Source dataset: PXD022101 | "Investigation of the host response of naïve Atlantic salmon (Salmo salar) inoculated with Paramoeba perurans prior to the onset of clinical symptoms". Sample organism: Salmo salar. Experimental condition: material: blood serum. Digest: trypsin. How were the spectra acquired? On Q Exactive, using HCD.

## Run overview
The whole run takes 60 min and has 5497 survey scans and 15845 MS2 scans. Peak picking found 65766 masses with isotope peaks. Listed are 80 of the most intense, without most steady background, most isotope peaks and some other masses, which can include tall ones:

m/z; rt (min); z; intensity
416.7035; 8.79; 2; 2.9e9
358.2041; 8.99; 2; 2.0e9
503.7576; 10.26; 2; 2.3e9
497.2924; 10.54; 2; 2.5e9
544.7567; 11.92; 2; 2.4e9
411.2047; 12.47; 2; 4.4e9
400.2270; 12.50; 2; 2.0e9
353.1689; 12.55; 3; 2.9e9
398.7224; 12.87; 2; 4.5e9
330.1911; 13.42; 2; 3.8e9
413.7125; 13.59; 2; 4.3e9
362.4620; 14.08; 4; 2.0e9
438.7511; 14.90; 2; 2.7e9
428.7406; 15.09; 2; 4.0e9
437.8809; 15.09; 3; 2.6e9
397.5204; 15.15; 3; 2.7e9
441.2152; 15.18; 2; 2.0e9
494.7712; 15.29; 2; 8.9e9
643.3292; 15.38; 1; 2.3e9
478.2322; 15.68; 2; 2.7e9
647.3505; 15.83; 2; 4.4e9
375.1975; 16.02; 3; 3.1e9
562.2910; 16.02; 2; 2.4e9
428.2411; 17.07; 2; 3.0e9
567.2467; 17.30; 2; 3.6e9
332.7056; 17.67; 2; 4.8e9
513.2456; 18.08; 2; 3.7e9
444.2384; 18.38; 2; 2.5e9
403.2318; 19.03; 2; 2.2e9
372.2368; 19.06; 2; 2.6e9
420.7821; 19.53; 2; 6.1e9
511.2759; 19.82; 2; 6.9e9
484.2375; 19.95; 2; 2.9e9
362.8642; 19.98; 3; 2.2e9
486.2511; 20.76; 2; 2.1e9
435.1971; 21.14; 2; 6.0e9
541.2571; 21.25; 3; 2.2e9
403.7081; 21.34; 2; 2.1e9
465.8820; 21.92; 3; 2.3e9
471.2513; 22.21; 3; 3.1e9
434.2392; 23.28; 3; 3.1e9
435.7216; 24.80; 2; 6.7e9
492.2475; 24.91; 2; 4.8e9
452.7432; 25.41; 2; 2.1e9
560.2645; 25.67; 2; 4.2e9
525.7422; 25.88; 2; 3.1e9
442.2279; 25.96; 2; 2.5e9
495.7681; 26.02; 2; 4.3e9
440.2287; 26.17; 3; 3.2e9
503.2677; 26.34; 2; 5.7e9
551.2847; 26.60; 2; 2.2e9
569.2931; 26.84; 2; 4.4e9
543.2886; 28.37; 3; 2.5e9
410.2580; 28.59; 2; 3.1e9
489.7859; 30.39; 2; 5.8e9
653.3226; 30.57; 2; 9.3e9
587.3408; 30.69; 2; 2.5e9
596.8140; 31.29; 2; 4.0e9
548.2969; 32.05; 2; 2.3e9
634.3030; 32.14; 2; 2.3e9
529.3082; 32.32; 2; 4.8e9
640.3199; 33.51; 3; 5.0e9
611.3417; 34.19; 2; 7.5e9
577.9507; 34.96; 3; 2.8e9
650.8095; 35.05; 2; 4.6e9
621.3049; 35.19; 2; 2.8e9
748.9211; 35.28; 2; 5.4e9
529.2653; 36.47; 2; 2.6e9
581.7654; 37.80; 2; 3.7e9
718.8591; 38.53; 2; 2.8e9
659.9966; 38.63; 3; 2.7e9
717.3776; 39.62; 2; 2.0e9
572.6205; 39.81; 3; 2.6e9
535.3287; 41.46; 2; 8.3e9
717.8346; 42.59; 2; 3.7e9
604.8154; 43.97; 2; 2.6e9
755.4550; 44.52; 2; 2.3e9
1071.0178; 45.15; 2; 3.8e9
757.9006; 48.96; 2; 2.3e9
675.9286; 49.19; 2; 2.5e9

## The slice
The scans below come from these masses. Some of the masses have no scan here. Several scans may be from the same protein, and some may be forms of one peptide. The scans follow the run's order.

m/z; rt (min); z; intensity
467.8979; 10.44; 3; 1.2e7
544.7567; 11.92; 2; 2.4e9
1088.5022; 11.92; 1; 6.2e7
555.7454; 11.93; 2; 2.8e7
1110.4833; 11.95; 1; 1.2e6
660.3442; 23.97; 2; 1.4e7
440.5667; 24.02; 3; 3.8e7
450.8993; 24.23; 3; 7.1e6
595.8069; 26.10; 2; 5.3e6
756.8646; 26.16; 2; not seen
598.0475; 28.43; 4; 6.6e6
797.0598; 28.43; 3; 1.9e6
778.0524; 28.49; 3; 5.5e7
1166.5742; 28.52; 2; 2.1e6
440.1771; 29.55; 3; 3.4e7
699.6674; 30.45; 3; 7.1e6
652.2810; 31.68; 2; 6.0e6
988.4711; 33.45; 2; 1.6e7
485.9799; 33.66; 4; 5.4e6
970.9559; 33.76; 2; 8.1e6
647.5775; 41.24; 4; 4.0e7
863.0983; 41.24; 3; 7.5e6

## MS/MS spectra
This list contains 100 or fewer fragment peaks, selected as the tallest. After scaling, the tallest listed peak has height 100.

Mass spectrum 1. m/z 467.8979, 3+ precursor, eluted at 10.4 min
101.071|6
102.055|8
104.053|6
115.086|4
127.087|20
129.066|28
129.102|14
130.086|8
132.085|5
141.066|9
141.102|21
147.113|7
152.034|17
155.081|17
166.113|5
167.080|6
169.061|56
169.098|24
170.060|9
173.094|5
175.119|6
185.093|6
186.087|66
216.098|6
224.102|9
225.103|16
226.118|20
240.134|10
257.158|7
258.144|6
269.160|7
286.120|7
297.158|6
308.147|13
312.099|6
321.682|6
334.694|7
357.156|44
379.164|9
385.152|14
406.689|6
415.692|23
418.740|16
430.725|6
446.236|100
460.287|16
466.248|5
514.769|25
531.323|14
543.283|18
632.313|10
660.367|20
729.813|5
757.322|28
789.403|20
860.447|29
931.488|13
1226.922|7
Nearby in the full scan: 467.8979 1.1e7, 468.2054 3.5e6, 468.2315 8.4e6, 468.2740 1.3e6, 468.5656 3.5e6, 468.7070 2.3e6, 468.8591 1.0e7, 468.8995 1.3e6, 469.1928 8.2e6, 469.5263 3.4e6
Interpretation: GQMGPAAEEAK[+57.0215]QK [more likely than not]
From: Apolipoprotein A-I isoform X1 (LOC100136573, A0A1S3NQ06), if the peptide is right
Fragment matches: 101.071 = imm. Q; 102.055 = imm. E; 104.053 = imm. M; 129.102 = y1-18; 130.086 = y1-17; 147.113 = y1; 169.061 = b2-17; 186.087 = b2; 226.118 = int. GPA; 240.134 = int. PAA; 257.158 = y2-18; 258.144 = y2-17; 286.120 = int. MGP; 297.158 = int. GPAA; 321.682 = y5-18^2; 357.156 = int. MGPA; 430.725 = y7^2; 460.287 = y3; 466.248 = y8^2; 514.769 = y9^2; 531.323 = y4; 543.283 = y10^2; 660.367 = y5; 789.403 = y6; 860.447 = y7; 931.488 = y8

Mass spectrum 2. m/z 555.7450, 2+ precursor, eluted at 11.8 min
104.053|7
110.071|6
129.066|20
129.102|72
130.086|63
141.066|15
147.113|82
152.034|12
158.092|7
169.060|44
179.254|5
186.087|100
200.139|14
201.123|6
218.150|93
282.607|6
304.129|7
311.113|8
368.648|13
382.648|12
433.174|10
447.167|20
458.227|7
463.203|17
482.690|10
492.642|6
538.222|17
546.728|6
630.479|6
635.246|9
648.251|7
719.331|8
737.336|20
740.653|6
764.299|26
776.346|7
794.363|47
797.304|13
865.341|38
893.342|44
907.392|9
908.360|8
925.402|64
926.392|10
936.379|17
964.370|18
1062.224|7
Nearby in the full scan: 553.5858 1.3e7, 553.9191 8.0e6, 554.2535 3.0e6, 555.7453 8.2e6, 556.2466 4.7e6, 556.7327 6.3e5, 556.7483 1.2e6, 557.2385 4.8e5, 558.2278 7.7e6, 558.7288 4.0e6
Interpretation: GQMGPAAEEAK, carrying a sodium ion in place of a proton (+21.982 Da) at an undetermined site [highly likely]
From: Apolipoprotein A-I isoform X1 (LOC100136573, A0A1S3NQ06)
Fragment matches: 104.053 = imm. M; 129.102 = y1-18; 130.086 = y1-17; 147.113 = y1; 158.092 = a2; 169.060 = b2-17; 186.087 = b2; 200.139 = y2-18; 201.123 = y2-17; 218.150 = y2; 463.203 = y9^2; 719.331 = y7-18; 737.336 = y7; 764.299 = b8; 776.346 = y8-18; 794.363 = y8; 865.341 = a9; 893.342 = b9; 907.392 = y9-18; 925.402 = y9; 936.379 = a10; 964.370 = b10

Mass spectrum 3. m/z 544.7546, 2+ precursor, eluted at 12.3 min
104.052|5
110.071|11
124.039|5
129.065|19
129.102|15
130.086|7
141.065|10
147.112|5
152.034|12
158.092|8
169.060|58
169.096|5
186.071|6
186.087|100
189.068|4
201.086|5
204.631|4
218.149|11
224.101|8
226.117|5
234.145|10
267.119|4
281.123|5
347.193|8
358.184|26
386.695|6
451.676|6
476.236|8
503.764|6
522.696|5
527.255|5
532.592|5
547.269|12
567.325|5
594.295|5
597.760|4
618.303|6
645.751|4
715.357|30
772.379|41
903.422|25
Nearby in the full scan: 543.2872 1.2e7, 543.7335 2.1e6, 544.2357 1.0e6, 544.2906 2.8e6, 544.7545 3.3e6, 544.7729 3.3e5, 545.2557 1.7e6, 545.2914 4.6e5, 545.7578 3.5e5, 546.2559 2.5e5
Against scan 2, the neutral mass is about 21.98 Da lighter. The peaks in common include scan 2's b2, y1 and y2. Shifted by that mass: scan 2's y7 to 715.357, y8 to 772.379, y9 to 903.422.
Interpretation: GQMGPAAEEAK [almost certain]
From: Apolipoprotein A-I isoform X1 (LOC100136573, A0A1S3NQ06)
Fragment matches: 104.052 = imm. M; 129.102 = y1-18; 130.086 = y1-17; 147.112 = y1; 158.092 = a2; 169.060 = b2-17; 169.096 = int. PA; 186.087 = b2; 189.068 = int. MG; 201.086 = int. AE; 218.149 = y2; 226.117 = int. GPA; 347.193 = y3; 358.184 = y7^2; 386.695 = y8^2; 476.236 = y4; 547.269 = y5; 618.303 = y6; 715.357 = y7; 772.379 = y8; 903.422 = y9

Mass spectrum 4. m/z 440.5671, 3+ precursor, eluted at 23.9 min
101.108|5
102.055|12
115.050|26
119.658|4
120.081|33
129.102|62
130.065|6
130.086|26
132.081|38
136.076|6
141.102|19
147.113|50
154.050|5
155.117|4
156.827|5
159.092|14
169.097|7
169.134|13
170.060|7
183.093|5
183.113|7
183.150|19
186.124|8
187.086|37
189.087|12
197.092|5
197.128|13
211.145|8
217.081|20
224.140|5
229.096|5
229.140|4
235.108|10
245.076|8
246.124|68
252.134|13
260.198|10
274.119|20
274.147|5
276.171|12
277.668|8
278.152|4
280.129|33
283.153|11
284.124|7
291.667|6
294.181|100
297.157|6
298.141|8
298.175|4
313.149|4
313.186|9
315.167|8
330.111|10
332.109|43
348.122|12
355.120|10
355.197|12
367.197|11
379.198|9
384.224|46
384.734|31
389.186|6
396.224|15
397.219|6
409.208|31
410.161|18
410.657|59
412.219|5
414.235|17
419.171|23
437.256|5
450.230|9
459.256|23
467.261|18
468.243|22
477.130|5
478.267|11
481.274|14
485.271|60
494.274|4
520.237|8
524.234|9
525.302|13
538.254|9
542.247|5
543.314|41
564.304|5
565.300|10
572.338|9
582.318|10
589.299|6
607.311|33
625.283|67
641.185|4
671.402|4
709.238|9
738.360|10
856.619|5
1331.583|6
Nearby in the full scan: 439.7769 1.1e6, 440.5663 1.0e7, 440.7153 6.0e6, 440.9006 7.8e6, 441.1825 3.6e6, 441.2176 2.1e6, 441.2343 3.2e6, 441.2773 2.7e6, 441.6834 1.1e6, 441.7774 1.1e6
Interpretation: EK[+57.0215]VAPLSEDFK [about even]; alternatively [+57.0215]-EKVAPLSEDFK [less likely]
Positional isomers that this scan does not fully resolve.
From: Apolipoprotein A-I isoform X1 (LOC100136573, A0A1S3NQ06), if the peptide is right
Fragment matches (first sequence): 101.108 = imm. K; 102.055 = a1; 120.081 = imm. F; 129.102 = y1-18; 130.086 = y1-17; 147.113 = y1; 276.171 = y2-18; 283.153 = b5-17^2; 291.667 = b5^2; 294.181 = y2; 297.157 = b2-18; 298.141 = b2-17; 298.175 = int. PLS; 313.149 = y5^2; 315.167 = b2; 332.109 = int. SED; 396.224 = b3-18; 409.208 = y3; 414.235 = b3; 467.261 = b4-18; 468.243 = b4-17; 485.271 = b4; 520.237 = y4-18; 538.254 = y4; 542.247 = int. PLSED; 565.300 = b5-17; 625.283 = y5; 738.360 = y6

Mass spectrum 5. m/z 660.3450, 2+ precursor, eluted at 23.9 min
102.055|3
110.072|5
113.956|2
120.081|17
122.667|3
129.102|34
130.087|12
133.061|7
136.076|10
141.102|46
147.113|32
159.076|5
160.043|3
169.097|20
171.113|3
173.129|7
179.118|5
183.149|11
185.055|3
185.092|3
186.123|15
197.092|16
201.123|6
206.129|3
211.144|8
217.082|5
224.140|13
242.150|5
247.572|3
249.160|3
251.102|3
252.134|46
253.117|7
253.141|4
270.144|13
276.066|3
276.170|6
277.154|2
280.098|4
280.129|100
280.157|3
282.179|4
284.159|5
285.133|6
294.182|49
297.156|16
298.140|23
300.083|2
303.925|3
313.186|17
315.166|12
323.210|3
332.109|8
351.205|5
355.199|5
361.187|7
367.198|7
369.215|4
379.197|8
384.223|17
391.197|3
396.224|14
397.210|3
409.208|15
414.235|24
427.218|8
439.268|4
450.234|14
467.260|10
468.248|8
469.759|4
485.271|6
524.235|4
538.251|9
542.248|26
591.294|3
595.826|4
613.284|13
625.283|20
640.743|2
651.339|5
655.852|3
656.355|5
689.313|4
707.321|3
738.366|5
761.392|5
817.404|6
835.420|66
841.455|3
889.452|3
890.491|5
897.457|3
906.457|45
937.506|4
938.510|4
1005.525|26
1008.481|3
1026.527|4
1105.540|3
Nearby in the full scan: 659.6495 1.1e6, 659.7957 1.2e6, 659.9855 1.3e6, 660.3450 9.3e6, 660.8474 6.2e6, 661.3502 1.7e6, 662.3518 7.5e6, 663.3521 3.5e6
Interpretation: EK[+57.0215]VAPLSEDFK [more likely than not]
From: Apolipoprotein A-I isoform X1 (LOC100136573, A0A1S3NQ06), if the peptide is right
Fragment matches: 102.055 = a1; 120.081 = imm. F; 129.102 = y1-18; 130.087 = y1-17; 141.102 = int. AP-28; 147.113 = y1; 169.097 = int. AP; 171.113 = int. VA; 173.129 = int. LS-28; 183.149 = int. PL-28; 201.123 = int. LS; 211.144 = int. PL; 217.082 = int. SE; 276.170 = y2-18; 277.154 = y2-17; 282.179 = int. APL; 294.182 = y2; 297.156 = b2-18; 298.140 = b2-17; 315.166 = b2; 332.109 = int. SED; 369.215 = int. APLS; 391.197 = y3-18; 396.224 = b3-18; 397.210 = b3-17; 409.208 = y3; 414.235 = b3; 427.218 = int. PLSE; 467.260 = b4-18; 468.248 = b4-17; 485.271 = b4; 538.251 = y4; 542.248 = int. PLSED; 595.826 = y10^2; 625.283 = y5; 651.339 = prec-18^2; 689.313 = int. PLSEDF; 738.366 = y6; 817.404 = y7-18; 835.420 = y7; 906.457 = y8; 1005.525 = y9

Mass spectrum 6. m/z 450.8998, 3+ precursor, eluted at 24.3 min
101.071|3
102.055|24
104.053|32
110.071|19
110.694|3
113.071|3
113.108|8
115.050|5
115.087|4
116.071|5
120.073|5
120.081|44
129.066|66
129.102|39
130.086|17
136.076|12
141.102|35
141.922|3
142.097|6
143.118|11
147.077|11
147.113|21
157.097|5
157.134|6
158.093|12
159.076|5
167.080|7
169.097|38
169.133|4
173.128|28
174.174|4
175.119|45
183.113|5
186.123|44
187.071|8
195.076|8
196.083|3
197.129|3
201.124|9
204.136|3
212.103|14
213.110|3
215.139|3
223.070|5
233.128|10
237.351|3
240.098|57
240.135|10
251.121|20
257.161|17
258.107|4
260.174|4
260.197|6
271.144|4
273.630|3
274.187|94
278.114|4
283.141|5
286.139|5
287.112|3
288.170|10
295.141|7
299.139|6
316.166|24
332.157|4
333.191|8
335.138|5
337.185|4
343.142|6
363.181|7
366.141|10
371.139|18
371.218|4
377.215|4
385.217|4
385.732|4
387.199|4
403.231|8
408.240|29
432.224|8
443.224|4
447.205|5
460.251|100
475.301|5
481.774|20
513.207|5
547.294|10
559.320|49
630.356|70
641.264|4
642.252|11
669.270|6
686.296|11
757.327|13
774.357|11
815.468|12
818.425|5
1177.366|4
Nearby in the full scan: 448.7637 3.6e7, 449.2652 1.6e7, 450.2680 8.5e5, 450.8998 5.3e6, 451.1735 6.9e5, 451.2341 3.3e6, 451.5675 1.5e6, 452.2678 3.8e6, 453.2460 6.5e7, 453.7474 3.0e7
Interpretation: EQMFK[+57.0215]AVGEVR [highly likely]
From: Apolipoprotein A-I isoform X1 (LOC100136573, A0A1S3NQ06)
Fragment matches: 101.071 = imm. Q; 102.055 = a1; 104.053 = imm. M; 120.081 = imm. F; 129.102 = int. VG-28; 157.097 = int. VG; 158.093 = y1-17; 159.076 = int. GE-28; 175.119 = y1; 187.071 = int. GE; 240.098 = b2-18; 257.161 = y2-17; 258.107 = b2; 274.187 = y2; 286.139 = int. VGE; 333.191 = int. FK[+57.0215]; 371.139 = b3-18; 385.217 = y3-18; 403.231 = y3; 408.240 = y7^2; 443.224 = y4-17; 460.251 = y4; 481.774 = y8^2; 547.294 = y9^2; 559.320 = y5; 630.356 = y6; 774.357 = b6-18; 815.468 = y7

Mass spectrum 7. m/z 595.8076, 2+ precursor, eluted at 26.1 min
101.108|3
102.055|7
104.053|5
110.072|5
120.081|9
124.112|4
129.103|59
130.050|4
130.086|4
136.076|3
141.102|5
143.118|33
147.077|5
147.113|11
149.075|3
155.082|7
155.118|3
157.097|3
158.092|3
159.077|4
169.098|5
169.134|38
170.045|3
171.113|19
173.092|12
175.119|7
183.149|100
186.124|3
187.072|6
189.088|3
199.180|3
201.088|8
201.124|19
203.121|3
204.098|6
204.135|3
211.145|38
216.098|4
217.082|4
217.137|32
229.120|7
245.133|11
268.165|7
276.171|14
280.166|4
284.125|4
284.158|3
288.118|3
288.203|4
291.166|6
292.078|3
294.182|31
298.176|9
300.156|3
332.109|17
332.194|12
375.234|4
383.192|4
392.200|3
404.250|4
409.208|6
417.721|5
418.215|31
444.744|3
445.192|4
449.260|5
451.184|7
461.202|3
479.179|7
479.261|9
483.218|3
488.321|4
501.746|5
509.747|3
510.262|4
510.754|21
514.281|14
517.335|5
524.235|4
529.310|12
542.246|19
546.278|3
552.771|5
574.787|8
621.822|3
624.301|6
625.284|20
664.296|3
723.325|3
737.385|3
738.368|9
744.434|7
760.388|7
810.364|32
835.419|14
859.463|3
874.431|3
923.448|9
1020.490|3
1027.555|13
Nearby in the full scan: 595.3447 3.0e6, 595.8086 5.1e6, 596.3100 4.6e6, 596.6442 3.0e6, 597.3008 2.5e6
Interpretation: VAPLSEDFKGQ [almost certain]
From: Apolipoprotein A-I isoform X1 (LOC100136573, A0A1S3NQ06)
Fragment matches: 101.108 = imm. K; 102.055 = imm. E; 120.081 = imm. F; 130.050 = y1-17; 143.118 = a2; 147.077 = y1; 171.113 = b2; 187.072 = y2-17; 204.098 = y2; 268.165 = b3; 332.194 = y3; 479.261 = y4; 501.746 = y9-18^2; 510.754 = y9^2; 546.278 = y10^2; 723.325 = y6; 810.364 = y7; 923.448 = y8; 1020.490 = y9

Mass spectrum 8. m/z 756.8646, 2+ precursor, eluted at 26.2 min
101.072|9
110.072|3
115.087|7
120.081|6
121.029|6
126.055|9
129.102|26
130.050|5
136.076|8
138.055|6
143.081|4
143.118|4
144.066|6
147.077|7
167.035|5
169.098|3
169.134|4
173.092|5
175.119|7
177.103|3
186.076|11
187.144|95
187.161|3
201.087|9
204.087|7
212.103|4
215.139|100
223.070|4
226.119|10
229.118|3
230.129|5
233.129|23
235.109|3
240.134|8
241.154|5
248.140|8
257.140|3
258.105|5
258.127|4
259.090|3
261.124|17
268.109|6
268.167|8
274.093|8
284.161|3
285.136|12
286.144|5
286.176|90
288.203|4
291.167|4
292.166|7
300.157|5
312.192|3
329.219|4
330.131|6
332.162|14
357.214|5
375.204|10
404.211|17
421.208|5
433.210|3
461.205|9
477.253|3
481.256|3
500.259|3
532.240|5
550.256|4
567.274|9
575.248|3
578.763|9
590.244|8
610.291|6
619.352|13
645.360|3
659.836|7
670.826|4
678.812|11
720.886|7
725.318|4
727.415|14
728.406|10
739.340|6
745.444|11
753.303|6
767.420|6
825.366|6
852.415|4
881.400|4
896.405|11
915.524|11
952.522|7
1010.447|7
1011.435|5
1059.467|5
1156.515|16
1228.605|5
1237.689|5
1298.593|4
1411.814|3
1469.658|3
Interpretation: TLAAPYAEEYKEQ [almost certain]
From: Apolipoprotein A-I isoform X1 (LOC100136573, A0A1S3NQ06)
Fragment matches: 101.072 = imm. Q; 115.087 = int. AA-28; 130.050 = y1-17; 136.076 = imm. Y; 143.081 = int. AA; 147.077 = y1; 169.098 = int. AP; 173.092 = int. AE-28; 187.144 = a2; 201.087 = int. AE; 215.139 = b2; 233.129 = int. PY-28; 235.109 = int. YA; 240.134 = int. AAP; 258.105 = y2-18; 259.090 = y2-17; 261.124 = int. PY; 268.167 = b3-18; 286.176 = b3; 292.166 = int. YK; 329.219 = a4; 330.131 = int. AEE; 332.162 = int. APY; 357.214 = b4; 404.211 = y3; 421.208 = int. EYK; 461.205 = int. PYAE; 550.256 = y4-17; 567.274 = y4; 578.763 = y9^2; 590.244 = int. PYAEE; 825.366 = y6; 896.405 = y7; 1059.467 = y8; 1156.515 = y9; 1298.593 = y11

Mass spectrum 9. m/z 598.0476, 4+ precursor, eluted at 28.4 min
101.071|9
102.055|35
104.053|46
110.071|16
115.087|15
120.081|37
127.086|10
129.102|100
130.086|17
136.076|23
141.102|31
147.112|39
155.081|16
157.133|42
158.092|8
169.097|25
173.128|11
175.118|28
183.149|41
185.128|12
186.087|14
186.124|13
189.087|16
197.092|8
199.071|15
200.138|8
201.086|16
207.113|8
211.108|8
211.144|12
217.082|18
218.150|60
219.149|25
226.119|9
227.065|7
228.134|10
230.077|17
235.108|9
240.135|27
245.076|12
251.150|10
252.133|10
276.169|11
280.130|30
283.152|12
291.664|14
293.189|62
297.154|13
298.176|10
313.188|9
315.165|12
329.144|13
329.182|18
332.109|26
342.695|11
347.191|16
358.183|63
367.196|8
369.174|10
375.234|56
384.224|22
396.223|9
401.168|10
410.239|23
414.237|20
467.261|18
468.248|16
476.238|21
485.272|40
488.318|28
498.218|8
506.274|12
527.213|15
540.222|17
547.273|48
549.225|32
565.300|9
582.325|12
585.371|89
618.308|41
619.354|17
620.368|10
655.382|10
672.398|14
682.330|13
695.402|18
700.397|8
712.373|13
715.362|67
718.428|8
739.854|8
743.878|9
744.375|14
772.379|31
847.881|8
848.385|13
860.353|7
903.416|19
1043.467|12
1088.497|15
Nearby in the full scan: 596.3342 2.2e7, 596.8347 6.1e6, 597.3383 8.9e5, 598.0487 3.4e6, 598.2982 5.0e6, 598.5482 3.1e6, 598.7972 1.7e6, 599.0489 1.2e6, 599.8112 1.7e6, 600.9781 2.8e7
Interpretation: [+57.0215]-EKVAPLSEDFKGQMGPAAEEAK [about even]; alternatively EK[+57.0215]VAPLSEDFKGQMGPAAEEAK [less likely]
Positional isomers that this scan does not fully resolve.
From: Apolipoprotein A-I isoform X1 (LOC100136573, A0A1S3NQ06), if the peptide is right
Fragment matches (first sequence): 101.071 = imm. Q; 102.055 = imm. E; 104.053 = imm. M; 120.081 = imm. F; 129.102 = y1-18; 130.086 = y1-17; 147.112 = y1; 200.138 = y2-18; 218.150 = y2; 226.119 = int. GPA; 240.135 = int. PAA; 283.152 = b5-17^2; 291.664 = b5^2; 297.154 = b2-18; 298.176 = int. PLS; 315.165 = b2; 329.182 = y3-18; 332.109 = int. SED; 347.191 = y3; 358.183 = y7^2; 369.174 = int. PAAE; 396.223 = b3-18; 401.168 = int. AAEE; 414.237 = b3; 467.261 = b4-18; 468.248 = b4-17; 476.238 = y4; 485.272 = b4; 498.218 = int. PAAEE; 547.273 = y5; 565.300 = b5-17; 582.325 = b5; 618.308 = y6; 682.330 = y13^2; 695.402 = b6; 715.362 = y7; 739.854 = y14^2; 743.878 = b13^2; 744.375 = b13^2 iso1; 772.379 = y8; 847.881 = y16^2; 848.385 = y16^2 iso1; 903.416 = y9; 1088.497 = y11

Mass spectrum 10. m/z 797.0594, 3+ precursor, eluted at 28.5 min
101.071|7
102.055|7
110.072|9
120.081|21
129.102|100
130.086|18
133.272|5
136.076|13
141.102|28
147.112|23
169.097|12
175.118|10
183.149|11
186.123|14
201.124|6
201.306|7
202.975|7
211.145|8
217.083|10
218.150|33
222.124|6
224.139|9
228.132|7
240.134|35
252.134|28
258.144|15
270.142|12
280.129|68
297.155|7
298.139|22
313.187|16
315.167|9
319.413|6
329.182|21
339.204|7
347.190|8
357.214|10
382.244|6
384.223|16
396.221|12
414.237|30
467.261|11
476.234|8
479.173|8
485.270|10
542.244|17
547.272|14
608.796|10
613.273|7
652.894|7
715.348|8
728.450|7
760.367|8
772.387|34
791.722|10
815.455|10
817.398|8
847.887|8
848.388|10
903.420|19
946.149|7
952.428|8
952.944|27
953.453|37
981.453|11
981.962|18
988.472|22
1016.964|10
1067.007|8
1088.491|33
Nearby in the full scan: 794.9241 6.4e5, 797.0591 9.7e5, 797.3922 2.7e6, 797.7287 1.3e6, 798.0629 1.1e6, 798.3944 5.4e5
Interpretation: EK[+57.0215]VAPLSEDFKGQMGPAAEEAK [about even]; alternatively [+57.0215]-EKVAPLSEDFKGQMGPAAEEAK [less likely]
Positional isomers that this scan does not fully resolve.
From: Apolipoprotein A-I isoform X1 (LOC100136573, A0A1S3NQ06), if the peptide is right
Fragment matches (first sequence): 101.071 = imm. Q; 102.055 = a1; 120.081 = imm. F; 129.102 = y1-18; 130.086 = y1-17; 147.112 = y1; 201.124 = y2-17; 218.150 = y2; 240.134 = int. PAA; 297.155 = b2-18; 298.139 = b2-17; 315.167 = b2; 329.182 = y3-18; 339.204 = b6-18^2; 347.190 = y3; 396.221 = b3-18; 414.237 = b3; 467.261 = b4-18; 476.234 = y4; 479.173 = int. SEDF; 485.270 = b4; 542.244 = int. PLSED; 547.272 = y5; 608.796 = y12^2; 715.348 = y7; 772.387 = y8; 847.887 = y16^2; 848.388 = y16^2 iso1; 903.420 = y9; 952.944 = y18^2; 953.453 = y18^2 iso1; 988.472 = y19^2; 1088.491 = y11

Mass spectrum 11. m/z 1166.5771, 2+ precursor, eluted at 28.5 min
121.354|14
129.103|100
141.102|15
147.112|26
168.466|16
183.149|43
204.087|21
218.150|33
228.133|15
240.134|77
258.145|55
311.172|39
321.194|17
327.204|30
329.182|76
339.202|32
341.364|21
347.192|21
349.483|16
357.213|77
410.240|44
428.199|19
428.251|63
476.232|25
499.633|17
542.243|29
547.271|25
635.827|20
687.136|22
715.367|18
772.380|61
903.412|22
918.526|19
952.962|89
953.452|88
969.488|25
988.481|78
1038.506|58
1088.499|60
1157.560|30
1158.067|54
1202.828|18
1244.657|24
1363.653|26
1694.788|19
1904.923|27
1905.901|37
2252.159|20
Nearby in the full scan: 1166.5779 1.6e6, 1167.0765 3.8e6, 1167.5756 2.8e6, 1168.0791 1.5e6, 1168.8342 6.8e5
Relative to scan 3, this peptide measures about 1243.64 Da heavier. The peaks in common include scan 3's y1, y2, y3, y4, y5, y7, y8 and y9.
Interpretation: EKVAPLSEDFKGQMGPAAEEAK [almost certain]
From: Apolipoprotein A-I isoform X1 (LOC100136573, A0A1S3NQ06)
Fragment matches: 129.103 = y1-18; 147.112 = y1; 218.150 = y2; 240.134 = b2-18; 258.145 = b2; 329.182 = y3-18; 339.202 = b3-18; 347.192 = y3; 357.213 = b3; 410.240 = b4-18; 428.251 = b4; 476.232 = y4; 542.243 = int. PLSED; 547.271 = y5; 715.367 = y7; 772.380 = y8; 903.412 = y9; 952.962 = y18^2; 969.488 = b9; 988.481 = y19^2; 1088.499 = y11; 1157.560 = prec-18^2; 1158.067 = prec-17^2; 1244.657 = b11; 1363.653 = y13; 1694.788 = y16; 1904.923 = y18

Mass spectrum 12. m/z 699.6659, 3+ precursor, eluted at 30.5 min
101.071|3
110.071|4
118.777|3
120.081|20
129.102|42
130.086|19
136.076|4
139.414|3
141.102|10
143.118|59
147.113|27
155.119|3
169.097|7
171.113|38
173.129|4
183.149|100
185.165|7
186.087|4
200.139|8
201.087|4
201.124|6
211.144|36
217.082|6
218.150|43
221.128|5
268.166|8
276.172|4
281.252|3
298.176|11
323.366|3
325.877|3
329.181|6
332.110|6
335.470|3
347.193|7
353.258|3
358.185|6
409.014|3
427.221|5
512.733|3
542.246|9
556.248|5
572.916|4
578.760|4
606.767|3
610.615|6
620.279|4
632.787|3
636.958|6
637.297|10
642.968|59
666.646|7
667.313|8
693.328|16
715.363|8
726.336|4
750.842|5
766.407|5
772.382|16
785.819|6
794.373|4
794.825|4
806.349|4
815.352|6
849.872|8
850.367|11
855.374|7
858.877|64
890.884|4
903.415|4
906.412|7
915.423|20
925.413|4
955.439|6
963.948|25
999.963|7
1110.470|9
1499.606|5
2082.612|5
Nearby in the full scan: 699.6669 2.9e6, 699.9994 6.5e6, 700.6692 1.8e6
Interpretation: no peptide assigned

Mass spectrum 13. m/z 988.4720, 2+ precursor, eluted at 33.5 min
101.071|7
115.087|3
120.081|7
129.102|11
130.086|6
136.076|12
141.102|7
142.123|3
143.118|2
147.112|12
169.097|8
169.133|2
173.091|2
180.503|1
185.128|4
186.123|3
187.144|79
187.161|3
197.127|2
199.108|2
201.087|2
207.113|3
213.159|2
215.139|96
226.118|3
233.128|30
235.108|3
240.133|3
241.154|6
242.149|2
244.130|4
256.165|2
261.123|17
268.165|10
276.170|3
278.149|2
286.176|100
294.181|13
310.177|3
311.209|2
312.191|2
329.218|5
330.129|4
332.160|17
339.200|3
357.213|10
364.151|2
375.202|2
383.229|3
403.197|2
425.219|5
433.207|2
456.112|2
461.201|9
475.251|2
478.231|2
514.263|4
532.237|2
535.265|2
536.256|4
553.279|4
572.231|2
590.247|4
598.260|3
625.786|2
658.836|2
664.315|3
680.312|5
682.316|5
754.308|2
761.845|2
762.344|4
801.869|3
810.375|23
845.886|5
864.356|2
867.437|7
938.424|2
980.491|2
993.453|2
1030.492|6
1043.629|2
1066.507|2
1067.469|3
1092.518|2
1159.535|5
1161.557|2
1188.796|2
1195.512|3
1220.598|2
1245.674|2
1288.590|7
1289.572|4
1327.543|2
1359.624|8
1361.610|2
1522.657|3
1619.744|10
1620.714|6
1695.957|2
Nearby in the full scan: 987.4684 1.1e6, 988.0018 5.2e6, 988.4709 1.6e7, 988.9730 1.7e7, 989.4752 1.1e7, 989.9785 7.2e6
Against scan 8, the neutral mass is about 463.21 Da heavier. Shared peaks include that scan's b2, b3 and b4. Moved by the same mass: scan 8's y3 to 867.437 (y6 here), y4 to 1030.492 (y7 here), y6 to 1288.590 (y9 here), y7 to 1359.624 (y10 here), y9 to 1619.744 (y12 here).
Interpretation: TLAAPYAEEYK[+57.0215]EQMFK [more likely than not]
From: Apolipoprotein A-I isoform X1 (LOC100136573, A0A1S3NQ06), if the peptide is right
Fragment matches: 101.071 = imm. Q; 120.081 = imm. F; 129.102 = y1-18; 130.086 = y1-17; 136.076 = imm. Y; 141.102 = int. AP-28; 147.112 = y1; 169.097 = int. AP; 173.091 = int. AE-28; 185.128 = int. LA; 187.144 = a2; 197.127 = b2-18; 201.087 = int. AE; 207.113 = int. YA-28; 215.139 = b2; 233.128 = int. PY-28; 235.108 = int. YA; 240.133 = int. AAP; 256.165 = int. LAA; 261.123 = int. PY; 268.165 = b3-18; 276.170 = y2-18; 286.176 = b3; 294.181 = y2; 329.218 = a4; 330.129 = int. AEE; 332.160 = int. APY; 339.200 = b4-18; 357.213 = b4; 364.151 = int. YAE; 403.197 = int. AAPY; 425.219 = y3; 461.201 = int. PYAE; 478.231 = int. EYK[+57.0215]; 535.265 = y4-18; 536.256 = y4-17; 553.279 = y4; 590.247 = int. PYAEE; 664.315 = y5-18; 680.312 = y10^2; 682.316 = y5; 761.845 = y11^2; 762.344 = y11^2 iso1; 801.869 = y12-17^2; 810.375 = y12^2; 845.886 = y13^2; 867.437 = y6; 1030.492 = y7; 1159.535 = y8; 1288.590 = y9; 1359.624 = y10; 1619.744 = y12

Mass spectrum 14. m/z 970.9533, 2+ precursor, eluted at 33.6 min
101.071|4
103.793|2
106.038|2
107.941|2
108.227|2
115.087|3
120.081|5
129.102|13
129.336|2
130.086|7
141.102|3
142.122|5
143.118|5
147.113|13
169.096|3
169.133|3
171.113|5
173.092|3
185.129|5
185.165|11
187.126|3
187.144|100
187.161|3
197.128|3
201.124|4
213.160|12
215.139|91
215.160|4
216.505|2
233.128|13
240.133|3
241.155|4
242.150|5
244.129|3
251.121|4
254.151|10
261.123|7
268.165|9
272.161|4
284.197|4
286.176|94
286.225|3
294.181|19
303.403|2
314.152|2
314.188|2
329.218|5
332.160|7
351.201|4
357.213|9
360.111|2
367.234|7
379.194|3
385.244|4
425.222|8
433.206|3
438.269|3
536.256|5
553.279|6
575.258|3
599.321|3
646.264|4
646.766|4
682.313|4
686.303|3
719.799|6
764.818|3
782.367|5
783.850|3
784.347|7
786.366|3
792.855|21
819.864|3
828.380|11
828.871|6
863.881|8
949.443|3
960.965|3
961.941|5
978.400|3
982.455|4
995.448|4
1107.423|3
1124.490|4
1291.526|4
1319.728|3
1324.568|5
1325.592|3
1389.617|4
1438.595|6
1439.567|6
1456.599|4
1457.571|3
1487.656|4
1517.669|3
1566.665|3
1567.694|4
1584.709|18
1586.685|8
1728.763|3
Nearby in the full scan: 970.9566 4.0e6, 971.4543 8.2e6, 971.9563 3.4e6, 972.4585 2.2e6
Against scan 8, the neutral mass is about 428.18 Da heavier. Recurring here: that scan's b2, b3 and b4. Shifted by that mass, divided by the ion's charge: scan 8's y8 to 1487.656 (y11 here), y9 to 1584.709 (y12 here), y9^2 to 792.855 (y12^2 here).
Interpretation: TLAAPYAEEYKEQMFK with a sodium ion in place of a proton (+21.982 Da) (unlocalised) [highly likely]
From: Apolipoprotein A-I isoform X1 (LOC100136573, A0A1S3NQ06)
Fragment matches: 101.071 = imm. Q; 120.081 = imm. F; 129.102 = y1-18; 130.086 = y1-17; 141.102 = int. AP-28; 147.113 = y1; 169.096 = int. AP; 185.129 = int. LA; 187.144 = a2; 197.128 = b2-18; 215.139 = b2; 233.128 = int. PY-28; 240.133 = int. AAP; 261.123 = int. PY; 268.165 = b3-18; 286.176 = b3; 294.181 = y2; 329.218 = a4; 332.160 = int. APY; 357.213 = b4; 425.222 = y3; 536.256 = y4-17; 553.279 = y4; 599.321 = b6-18; 686.303 = y5-18; 783.850 = y12-18^2; 784.347 = y12-17^2; 792.855 = y12^2; 819.864 = y13-17^2; 828.380 = y13^2; 863.881 = y14^2; 961.941 = prec-18^2; 1487.656 = y11; 1584.709 = y12

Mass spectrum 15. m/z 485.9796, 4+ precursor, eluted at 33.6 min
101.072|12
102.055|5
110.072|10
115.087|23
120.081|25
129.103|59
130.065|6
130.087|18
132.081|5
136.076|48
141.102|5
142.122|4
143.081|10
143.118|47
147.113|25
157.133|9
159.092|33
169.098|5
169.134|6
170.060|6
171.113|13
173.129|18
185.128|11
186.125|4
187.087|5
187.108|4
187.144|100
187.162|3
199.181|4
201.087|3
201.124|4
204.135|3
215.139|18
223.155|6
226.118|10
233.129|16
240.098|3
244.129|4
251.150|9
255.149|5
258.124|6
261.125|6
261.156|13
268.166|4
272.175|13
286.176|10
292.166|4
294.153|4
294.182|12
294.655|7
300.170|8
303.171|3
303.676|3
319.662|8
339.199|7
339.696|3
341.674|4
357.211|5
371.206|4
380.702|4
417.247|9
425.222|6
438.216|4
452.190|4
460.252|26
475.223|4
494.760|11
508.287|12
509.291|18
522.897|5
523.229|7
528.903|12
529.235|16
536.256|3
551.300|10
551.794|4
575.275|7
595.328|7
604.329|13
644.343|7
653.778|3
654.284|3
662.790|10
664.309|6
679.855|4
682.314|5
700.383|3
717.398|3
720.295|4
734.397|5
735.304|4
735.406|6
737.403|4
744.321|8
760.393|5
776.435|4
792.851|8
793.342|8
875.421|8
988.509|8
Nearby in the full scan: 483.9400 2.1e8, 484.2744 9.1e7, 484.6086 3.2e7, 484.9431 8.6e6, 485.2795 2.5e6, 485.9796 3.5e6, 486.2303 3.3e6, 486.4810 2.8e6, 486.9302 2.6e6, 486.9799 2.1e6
The same neutral mass as scan 14, at another charge and at about the same time. A modification may sit on another residue here, which would move the fragments between the two sites. The peaks in common include that scan's b2, b3, b4, y1, y2, y3 and y12^2.
Interpretation: TLAAPYAEEYKEQMFK with a sodium ion in place of a proton (+21.982 Da); the site is not settled [highly likely]
From: Apolipoprotein A-I isoform X1 (LOC100136573, A0A1S3NQ06)
Fragment matches: 101.072 = imm. Q; 102.055 = imm. E; 120.081 = imm. F; 129.103 = y1-18; 130.087 = y1-17; 136.076 = imm. Y; 147.113 = y1; 187.144 = a2; 215.139 = b2; 268.166 = b3-18; 286.176 = b3; 294.182 = y2; 339.199 = b4-18; 357.211 = b4; 425.222 = y3; 528.903 = y12^3; 529.235 = y12^3 iso1; 536.256 = y4-17; 653.778 = y10-18^2; 654.284 = y10-17^2; 662.790 = y10^2; 664.309 = y5-18; 682.314 = y5; 744.321 = y11^2; 792.851 = y12^2

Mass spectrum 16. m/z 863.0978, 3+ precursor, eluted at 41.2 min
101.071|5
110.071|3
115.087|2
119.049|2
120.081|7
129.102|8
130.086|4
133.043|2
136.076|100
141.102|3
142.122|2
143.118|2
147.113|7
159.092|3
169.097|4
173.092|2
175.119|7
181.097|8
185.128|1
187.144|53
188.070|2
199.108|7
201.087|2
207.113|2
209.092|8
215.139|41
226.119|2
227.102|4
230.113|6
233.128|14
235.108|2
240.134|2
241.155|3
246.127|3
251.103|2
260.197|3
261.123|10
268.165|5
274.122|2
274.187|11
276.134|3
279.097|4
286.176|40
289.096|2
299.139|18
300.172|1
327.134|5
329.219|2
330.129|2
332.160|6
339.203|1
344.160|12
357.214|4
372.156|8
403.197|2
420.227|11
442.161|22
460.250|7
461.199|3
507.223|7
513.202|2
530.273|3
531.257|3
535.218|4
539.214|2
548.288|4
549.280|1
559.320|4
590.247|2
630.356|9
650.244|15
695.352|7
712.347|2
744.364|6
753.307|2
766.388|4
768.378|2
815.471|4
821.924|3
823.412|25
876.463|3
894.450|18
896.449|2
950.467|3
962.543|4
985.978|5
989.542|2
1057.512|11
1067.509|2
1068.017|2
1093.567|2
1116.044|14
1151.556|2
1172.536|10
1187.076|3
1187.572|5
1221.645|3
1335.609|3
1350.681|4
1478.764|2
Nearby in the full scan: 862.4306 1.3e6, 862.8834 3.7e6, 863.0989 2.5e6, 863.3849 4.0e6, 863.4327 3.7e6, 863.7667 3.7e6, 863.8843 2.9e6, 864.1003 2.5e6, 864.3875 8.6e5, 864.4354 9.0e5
Relative to scan 8, the neutral mass is about 1074.56 Da heavier. Recurring here: scan 8's b2, b3 and b4. Shifted by that mass, divided by the ion's charge: scan 8's y1 to 1221.645 (y10 here), y3 to 1478.764 (y12 here), y9^2 to 1116.044 (y18^2 here).
Interpretation: TLAAPYAEEYKEQMFK[+57.0215]AVGEVR [highly likely]
From: Apolipoprotein A-I isoform X1 (LOC100136573, A0A1S3NQ06)
Fragment matches: 101.071 = imm. Q; 120.081 = imm. F; 136.076 = imm. Y; 141.102 = int. AP-28; 169.097 = int. AP; 173.092 = int. AE-28; 175.119 = y1; 185.128 = int. LA; 187.144 = a2; 201.087 = int. AE; 207.113 = int. YA-28; 215.139 = b2; 233.128 = int. PY-28; 235.108 = int. YA; 240.134 = int. AAP; 261.123 = int. PY; 268.165 = b3-18; 274.187 = y2; 286.176 = b3; 329.219 = a4; 330.129 = int. AEE; 332.160 = int. APY; 339.203 = b4-18; 357.214 = b4; 403.197 = int. AAPY; 460.250 = y4; 461.199 = int. PYAE; 559.320 = y5; 590.247 = int. PYAEE; 630.356 = y6; 753.307 = int. PYAEEY; 815.471 = y7; 950.467 = y15^2; 962.543 = y8; 985.978 = y16^2; 1067.509 = y17^2; 1068.017 = y17^2 iso1; 1093.567 = y9; 1116.044 = y18^2; 1151.556 = y19^2; 1187.076 = y20^2; 1187.572 = y20^2 iso1; 1221.645 = y10; 1350.681 = y11; 1478.764 = y12

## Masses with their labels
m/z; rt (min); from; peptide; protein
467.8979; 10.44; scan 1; GQMGPAAEEAK[+57.0215]QK (uncertain); Apolipoprotein A-I isoform X1 (A0A1S3NQ06), if the peptide is right
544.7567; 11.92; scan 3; GQMGPAAEEAK; Apolipoprotein A-I isoform X1 (A0A1S3NQ06)
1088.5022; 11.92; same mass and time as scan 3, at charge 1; GQMGPAAEEAK; Apolipoprotein A-I isoform X1 (A0A1S3NQ06)
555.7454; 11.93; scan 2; GQMGPAAEEAK with a sodium ion in place of a proton (+21.982 Da) (unlocalised); Apolipoprotein A-I isoform X1 (A0A1S3NQ06)
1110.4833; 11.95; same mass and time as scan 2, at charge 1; GQMGPAAEEAK with a sodium ion in place of a proton (+21.982 Da); the site is not settled; Apolipoprotein A-I isoform X1 (A0A1S3NQ06)
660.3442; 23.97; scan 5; EK[+57.0215]VAPLSEDFK (uncertain); Apolipoprotein A-I isoform X1 (A0A1S3NQ06), if the peptide is right
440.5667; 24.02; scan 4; EK[+57.0215]VAPLSEDFK (uncertain); Apolipoprotein A-I isoform X1 (A0A1S3NQ06), if the peptide is right
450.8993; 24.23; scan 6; EQMFK[+57.0215]AVGEVR; Apolipoprotein A-I isoform X1 (A0A1S3NQ06)
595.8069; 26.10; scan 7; VAPLSEDFKGQ; Apolipoprotein A-I isoform X1 (A0A1S3NQ06)
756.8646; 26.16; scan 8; TLAAPYAEEYKEQ; Apolipoprotein A-I isoform X1 (A0A1S3NQ06)
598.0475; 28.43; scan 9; [+57.0215]-EKVAPLSEDFKGQMGPAAEEAK (only a guess); Apolipoprotein A-I isoform X1 (A0A1S3NQ06), if the peptide is right
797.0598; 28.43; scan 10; EK[+57.0215]VAPLSEDFKGQMGPAAEEAK (only a guess); Apolipoprotein A-I isoform X1 (A0A1S3NQ06), if the peptide is right
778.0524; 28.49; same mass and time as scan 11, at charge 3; EKVAPLSEDFKGQMGPAAEEAK; Apolipoprotein A-I isoform X1 (A0A1S3NQ06)
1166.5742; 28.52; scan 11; EKVAPLSEDFKGQMGPAAEEAK; Apolipoprotein A-I isoform X1 (A0A1S3NQ06)
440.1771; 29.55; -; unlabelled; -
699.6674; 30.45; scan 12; unlabelled; -
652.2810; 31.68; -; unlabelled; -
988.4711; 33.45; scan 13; TLAAPYAEEYK[+57.0215]EQMFK (uncertain); Apolipoprotein A-I isoform X1 (A0A1S3NQ06), if the peptide is right
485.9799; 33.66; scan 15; TLAAPYAEEYKEQMFK + a sodium ion in place of a proton (+21.982 Da) (site open); Apolipoprotein A-I isoform X1 (A0A1S3NQ06)
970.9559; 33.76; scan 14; TLAAPYAEEYKEQMFK with a sodium ion in place of a proton (+21.982 Da); the site is not settled; Apolipoprotein A-I isoform X1 (A0A1S3NQ06)
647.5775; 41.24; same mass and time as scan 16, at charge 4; TLAAPYAEEYKEQMFK[+57.0215]AVGEVR; Apolipoprotein A-I isoform X1 (A0A1S3NQ06)
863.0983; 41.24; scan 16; TLAAPYAEEYKEQMFK[+57.0215]AVGEVR; Apolipoprotein A-I isoform X1 (A0A1S3NQ06)

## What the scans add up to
- Scans 2, 3, 6, 7, 8, 11, 14, 15 and 16: 7 peptides of Apolipoprotein A-I isoform X1 (LOC100136573, A0A1S3NQ06). These scans cover residues 203-246 of its 262 residues. Scans 1, 4, 5, 9, 10 and 13 may belong here too.